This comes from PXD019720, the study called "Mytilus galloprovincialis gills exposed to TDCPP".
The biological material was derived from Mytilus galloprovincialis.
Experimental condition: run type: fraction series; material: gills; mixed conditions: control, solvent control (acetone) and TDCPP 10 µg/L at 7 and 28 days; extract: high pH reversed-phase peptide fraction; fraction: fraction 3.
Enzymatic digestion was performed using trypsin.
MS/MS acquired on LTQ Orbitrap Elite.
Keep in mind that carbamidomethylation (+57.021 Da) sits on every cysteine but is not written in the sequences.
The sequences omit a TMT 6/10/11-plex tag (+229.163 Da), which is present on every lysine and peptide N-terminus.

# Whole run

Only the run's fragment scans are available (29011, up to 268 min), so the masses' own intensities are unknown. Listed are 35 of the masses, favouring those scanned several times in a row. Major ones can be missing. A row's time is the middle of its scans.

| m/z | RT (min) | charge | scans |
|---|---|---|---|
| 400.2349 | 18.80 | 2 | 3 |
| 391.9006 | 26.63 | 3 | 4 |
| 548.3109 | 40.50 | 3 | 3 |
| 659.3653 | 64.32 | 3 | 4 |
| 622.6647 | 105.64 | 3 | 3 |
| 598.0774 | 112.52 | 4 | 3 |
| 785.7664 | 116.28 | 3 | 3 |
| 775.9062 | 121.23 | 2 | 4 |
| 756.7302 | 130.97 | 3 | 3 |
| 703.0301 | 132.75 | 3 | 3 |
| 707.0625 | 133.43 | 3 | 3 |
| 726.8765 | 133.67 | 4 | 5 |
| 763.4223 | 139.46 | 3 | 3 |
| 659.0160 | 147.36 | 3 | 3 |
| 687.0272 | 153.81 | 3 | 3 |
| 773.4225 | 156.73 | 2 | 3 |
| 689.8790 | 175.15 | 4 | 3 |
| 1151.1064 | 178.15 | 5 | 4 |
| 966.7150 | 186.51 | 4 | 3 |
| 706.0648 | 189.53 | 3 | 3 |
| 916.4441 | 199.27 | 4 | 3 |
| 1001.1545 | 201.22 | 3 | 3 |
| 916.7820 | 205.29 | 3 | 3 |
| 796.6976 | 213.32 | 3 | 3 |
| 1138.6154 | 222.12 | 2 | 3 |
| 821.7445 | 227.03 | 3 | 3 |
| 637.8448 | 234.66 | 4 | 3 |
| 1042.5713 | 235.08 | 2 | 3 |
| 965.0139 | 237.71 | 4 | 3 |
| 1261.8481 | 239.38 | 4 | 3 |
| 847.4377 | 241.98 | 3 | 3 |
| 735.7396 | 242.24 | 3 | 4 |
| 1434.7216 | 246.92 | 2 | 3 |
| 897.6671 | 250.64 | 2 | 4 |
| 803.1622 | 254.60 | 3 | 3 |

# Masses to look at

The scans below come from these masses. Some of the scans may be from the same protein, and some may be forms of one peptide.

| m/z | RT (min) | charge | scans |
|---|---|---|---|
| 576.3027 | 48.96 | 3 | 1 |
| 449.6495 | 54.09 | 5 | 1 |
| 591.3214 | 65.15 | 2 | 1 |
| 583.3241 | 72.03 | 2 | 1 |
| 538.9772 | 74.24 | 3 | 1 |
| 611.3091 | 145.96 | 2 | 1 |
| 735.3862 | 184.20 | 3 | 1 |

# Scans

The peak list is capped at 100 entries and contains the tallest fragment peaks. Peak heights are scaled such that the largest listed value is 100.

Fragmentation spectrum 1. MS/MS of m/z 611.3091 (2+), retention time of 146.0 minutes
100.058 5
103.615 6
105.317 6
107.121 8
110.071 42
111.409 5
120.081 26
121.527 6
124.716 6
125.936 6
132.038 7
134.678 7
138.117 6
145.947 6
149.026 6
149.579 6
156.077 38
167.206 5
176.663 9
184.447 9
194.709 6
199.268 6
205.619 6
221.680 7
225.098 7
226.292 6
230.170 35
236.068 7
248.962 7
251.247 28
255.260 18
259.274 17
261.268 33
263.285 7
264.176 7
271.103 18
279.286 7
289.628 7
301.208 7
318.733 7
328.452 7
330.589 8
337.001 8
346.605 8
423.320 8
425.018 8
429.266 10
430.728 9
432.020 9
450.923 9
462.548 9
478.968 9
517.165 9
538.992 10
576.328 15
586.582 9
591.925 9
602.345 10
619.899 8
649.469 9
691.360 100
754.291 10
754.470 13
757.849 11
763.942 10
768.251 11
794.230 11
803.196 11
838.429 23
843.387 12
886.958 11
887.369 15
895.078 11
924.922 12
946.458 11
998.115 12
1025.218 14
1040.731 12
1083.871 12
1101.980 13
Ion assignments: 156.077 y1 +H | 271.103 y2 +D | 301.208 b1 +A | 429.266 b2 +Q | 576.328 b3 +F | 691.360 b4 +D | 838.429 b5 +F | 110.071 immonium H | 120.081 immonium F | 230.170 whole tag
Peptide candidates:
* AQFDFLDH: confident

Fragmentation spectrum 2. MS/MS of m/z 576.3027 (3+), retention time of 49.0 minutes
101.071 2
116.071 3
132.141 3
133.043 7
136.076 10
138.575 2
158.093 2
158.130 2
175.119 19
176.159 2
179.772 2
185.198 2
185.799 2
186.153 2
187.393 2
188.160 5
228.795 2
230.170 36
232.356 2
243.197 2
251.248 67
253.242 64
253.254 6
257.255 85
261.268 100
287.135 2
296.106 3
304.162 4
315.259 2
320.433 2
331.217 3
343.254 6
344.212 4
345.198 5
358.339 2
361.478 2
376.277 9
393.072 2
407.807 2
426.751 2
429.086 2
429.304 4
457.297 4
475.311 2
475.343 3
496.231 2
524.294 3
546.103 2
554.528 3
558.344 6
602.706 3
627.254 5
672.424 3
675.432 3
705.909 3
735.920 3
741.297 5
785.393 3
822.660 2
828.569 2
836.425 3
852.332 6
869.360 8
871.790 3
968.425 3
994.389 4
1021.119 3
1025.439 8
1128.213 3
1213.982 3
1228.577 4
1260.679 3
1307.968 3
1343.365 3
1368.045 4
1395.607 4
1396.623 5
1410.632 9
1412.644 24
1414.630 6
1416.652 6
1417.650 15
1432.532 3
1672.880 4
Ion assignments: 175.119 y1 +R | 304.162 y2 +E | 627.254 y4 +CY | 741.297 y5 +N | 869.360 y6 +Q | 968.425 y7 +V | 1025.439 y8 +G | 345.198 b1 +D | 1260.679 b7 | 158.093 y1-NH3 | 287.135 y2-NH3 | 852.332 y6-NH3 | 101.071 immonium Q | 133.043 immonium C(cam) | 136.076 immonium Y | 230.170 whole tag
Peptide candidates:
* DKGVQNCYER: fairly confident

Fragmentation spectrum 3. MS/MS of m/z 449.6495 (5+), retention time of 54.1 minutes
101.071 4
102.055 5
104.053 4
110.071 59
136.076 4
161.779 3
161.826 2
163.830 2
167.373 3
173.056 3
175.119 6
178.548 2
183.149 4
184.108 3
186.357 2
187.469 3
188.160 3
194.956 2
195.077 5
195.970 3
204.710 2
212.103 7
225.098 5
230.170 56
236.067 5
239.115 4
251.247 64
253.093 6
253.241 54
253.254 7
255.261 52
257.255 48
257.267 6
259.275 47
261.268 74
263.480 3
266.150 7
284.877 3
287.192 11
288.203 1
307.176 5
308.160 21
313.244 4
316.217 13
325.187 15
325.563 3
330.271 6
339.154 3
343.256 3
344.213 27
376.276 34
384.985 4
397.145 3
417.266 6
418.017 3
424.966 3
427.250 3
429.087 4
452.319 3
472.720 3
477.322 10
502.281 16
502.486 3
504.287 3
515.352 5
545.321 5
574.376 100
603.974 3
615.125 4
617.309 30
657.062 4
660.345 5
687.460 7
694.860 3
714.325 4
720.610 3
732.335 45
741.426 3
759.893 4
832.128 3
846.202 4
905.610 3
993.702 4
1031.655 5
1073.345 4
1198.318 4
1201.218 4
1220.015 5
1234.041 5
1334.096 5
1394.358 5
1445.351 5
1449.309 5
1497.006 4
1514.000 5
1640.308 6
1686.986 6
Ion assignments: 376.276 y1 +K | 287.192 b1 +G | 344.213 b2 +G | 502.281 b4 +TG | 617.309 b5 +D | 732.335 b6 +D | 515.352 y2-NH3 | 427.250 b3-H2O | 714.325 b6-H2O | 316.217 a2 | 417.266 a3 | 102.055 immonium E | 110.071 immonium H | 230.170 whole tag
Peptide candidates:
* GGTGDDHEEDKLRK: fairly confident

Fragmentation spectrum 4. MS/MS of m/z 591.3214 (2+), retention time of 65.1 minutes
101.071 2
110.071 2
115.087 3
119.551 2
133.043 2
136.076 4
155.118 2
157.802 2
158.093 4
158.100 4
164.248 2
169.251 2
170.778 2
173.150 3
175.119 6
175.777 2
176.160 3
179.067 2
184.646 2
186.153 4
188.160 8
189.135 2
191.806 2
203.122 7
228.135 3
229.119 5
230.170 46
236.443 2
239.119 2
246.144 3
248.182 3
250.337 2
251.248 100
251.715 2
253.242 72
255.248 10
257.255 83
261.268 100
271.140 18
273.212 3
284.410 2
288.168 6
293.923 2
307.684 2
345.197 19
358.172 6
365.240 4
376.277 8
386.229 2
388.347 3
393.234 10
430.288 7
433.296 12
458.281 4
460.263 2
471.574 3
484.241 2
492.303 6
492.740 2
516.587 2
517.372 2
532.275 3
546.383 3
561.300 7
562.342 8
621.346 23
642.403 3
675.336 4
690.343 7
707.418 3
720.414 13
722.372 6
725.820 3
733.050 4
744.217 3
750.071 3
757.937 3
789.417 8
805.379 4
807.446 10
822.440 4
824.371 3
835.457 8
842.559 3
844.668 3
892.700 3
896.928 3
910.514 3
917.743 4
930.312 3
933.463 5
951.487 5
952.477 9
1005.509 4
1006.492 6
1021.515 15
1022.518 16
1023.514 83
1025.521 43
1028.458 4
Ion assignments: 175.119 y1 +R | 288.168 y2 +P(+15.99) | 561.300 y5 +VSS | 690.343 y6 +E | 789.417 y7 +V | 393.234 b1 +Y | 492.303 b2 +V | 621.346 b3 +E | 720.414 b4 +V | 807.446 b5 +S | 158.093 y1-NH3 | 271.140 y2-NH3 | 358.172 y3-NH3 | 365.240 a1 | 136.076 immonium Y | 230.170 whole tag
Peptide candidates:
* YVEVSSP(+15.99)R: tentative

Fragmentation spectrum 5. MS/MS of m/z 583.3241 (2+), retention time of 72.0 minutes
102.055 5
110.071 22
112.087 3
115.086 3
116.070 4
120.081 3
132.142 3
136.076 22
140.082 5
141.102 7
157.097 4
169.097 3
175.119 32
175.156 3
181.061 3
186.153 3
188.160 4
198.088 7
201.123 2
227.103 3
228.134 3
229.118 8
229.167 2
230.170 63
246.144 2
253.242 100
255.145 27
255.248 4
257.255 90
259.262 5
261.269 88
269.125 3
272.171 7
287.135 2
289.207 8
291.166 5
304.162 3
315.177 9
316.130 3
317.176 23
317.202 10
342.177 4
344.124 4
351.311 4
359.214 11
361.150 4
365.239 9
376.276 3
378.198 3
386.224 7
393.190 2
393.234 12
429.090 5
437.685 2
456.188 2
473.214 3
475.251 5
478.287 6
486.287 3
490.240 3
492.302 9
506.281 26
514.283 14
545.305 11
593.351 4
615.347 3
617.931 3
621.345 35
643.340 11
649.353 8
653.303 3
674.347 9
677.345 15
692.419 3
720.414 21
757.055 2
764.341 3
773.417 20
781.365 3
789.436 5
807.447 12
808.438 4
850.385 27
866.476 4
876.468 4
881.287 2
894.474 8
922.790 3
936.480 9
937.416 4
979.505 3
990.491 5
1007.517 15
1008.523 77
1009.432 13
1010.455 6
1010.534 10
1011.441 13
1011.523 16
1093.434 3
Ion assignments: 175.119 y1 +R | 272.171 y2 +P | 545.305 y5 +VSS | 674.347 y6 +E | 773.417 y7 +V | 393.234 b1 +Y | 492.302 b2 +V | 621.345 b3 +E | 720.414 b4 +V | 807.447 b5 +S | 894.474 b6 +S | 255.145 y2-NH3 | 342.177 y3-NH3 | 789.436 b5-H2O | 876.468 b6-H2O | 365.239 a1 | 593.351 a3 | 692.419 a4 | 102.055 immonium E | 112.087 immonium R-NH3 | 136.076 immonium Y | 230.170 whole tag
Peptide candidates:
* YVEVSSPR: confident

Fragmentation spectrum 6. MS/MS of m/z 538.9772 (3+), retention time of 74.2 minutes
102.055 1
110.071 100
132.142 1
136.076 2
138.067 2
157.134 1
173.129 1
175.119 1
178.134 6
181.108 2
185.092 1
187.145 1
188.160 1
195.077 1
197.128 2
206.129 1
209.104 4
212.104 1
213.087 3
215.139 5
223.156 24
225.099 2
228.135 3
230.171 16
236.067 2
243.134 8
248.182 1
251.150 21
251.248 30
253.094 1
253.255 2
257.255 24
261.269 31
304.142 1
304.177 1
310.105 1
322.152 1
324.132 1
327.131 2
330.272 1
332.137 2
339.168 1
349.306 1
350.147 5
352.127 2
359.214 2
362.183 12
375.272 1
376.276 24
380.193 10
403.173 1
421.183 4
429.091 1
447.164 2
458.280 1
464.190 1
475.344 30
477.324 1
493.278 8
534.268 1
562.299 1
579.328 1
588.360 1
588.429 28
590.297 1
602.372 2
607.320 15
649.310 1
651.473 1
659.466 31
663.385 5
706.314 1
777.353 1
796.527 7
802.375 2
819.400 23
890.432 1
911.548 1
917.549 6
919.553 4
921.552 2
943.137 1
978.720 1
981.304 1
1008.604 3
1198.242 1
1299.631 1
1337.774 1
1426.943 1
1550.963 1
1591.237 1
Ion assignments: none
Peptide candidates: no confident match

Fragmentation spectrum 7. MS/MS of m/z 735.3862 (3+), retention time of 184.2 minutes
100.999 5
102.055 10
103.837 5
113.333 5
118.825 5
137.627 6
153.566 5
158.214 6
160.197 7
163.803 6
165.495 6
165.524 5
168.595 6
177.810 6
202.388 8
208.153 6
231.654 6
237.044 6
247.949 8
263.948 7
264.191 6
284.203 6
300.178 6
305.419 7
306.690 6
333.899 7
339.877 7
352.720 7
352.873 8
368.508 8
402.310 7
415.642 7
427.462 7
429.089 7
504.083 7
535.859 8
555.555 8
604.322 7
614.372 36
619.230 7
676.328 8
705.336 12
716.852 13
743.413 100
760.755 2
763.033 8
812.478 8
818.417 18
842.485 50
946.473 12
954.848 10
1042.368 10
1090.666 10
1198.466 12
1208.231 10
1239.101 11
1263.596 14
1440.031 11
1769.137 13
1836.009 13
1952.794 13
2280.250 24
Ion assignments: 705.336 y6 | 818.417 y7 +I | 946.473 y8 +Q | 1263.596 y11 +TSE | 614.372 b4 | 743.413 b5 +E | 842.485 b6 +V | 102.055 immonium E
Peptide candidates:
* GLVDEVVTSEQIMEAAQR: fairly confident

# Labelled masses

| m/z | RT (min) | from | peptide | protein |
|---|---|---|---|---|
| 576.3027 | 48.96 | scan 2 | DKGVQNCYER | Guanine nucleotide-binding protein G(s) subunit alpha (A0A8B6HDX4) |
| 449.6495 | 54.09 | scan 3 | GGTGDDHEEDKLRK | Guanine nucleotide-binding protein G(s) subunit alpha (A0A8B6HDX4) |
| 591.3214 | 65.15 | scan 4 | YVEVSSP(+15.99)R (only a guess) | Metalloendopeptidase (A0A8B6E910), if the peptide is right |
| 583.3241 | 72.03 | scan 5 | YVEVSSPR | Metalloendopeptidase (A0A8B6E910) |
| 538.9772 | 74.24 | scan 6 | unknown | - |
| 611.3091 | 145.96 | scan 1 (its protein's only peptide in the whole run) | AQFDFLDH | Uncharacterized protein (A0A8B6CSW2) (rests on one peptide) |
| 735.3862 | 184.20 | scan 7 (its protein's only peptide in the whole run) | GLVDEVVTSEQIMEAAQR | Enoyl-CoA delta isomerase 1, mitochondrial (A0A8B6DKX6) (rests on one peptide) |

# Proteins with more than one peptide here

- Scans 2 and 3: 2 peptides of Guanine nucleotide-binding protein G(s) subunit alpha (MGAL_10B058888, A0A8B6HDX4). These scans cover residues 8-21 and 142-151 of its 388 residues.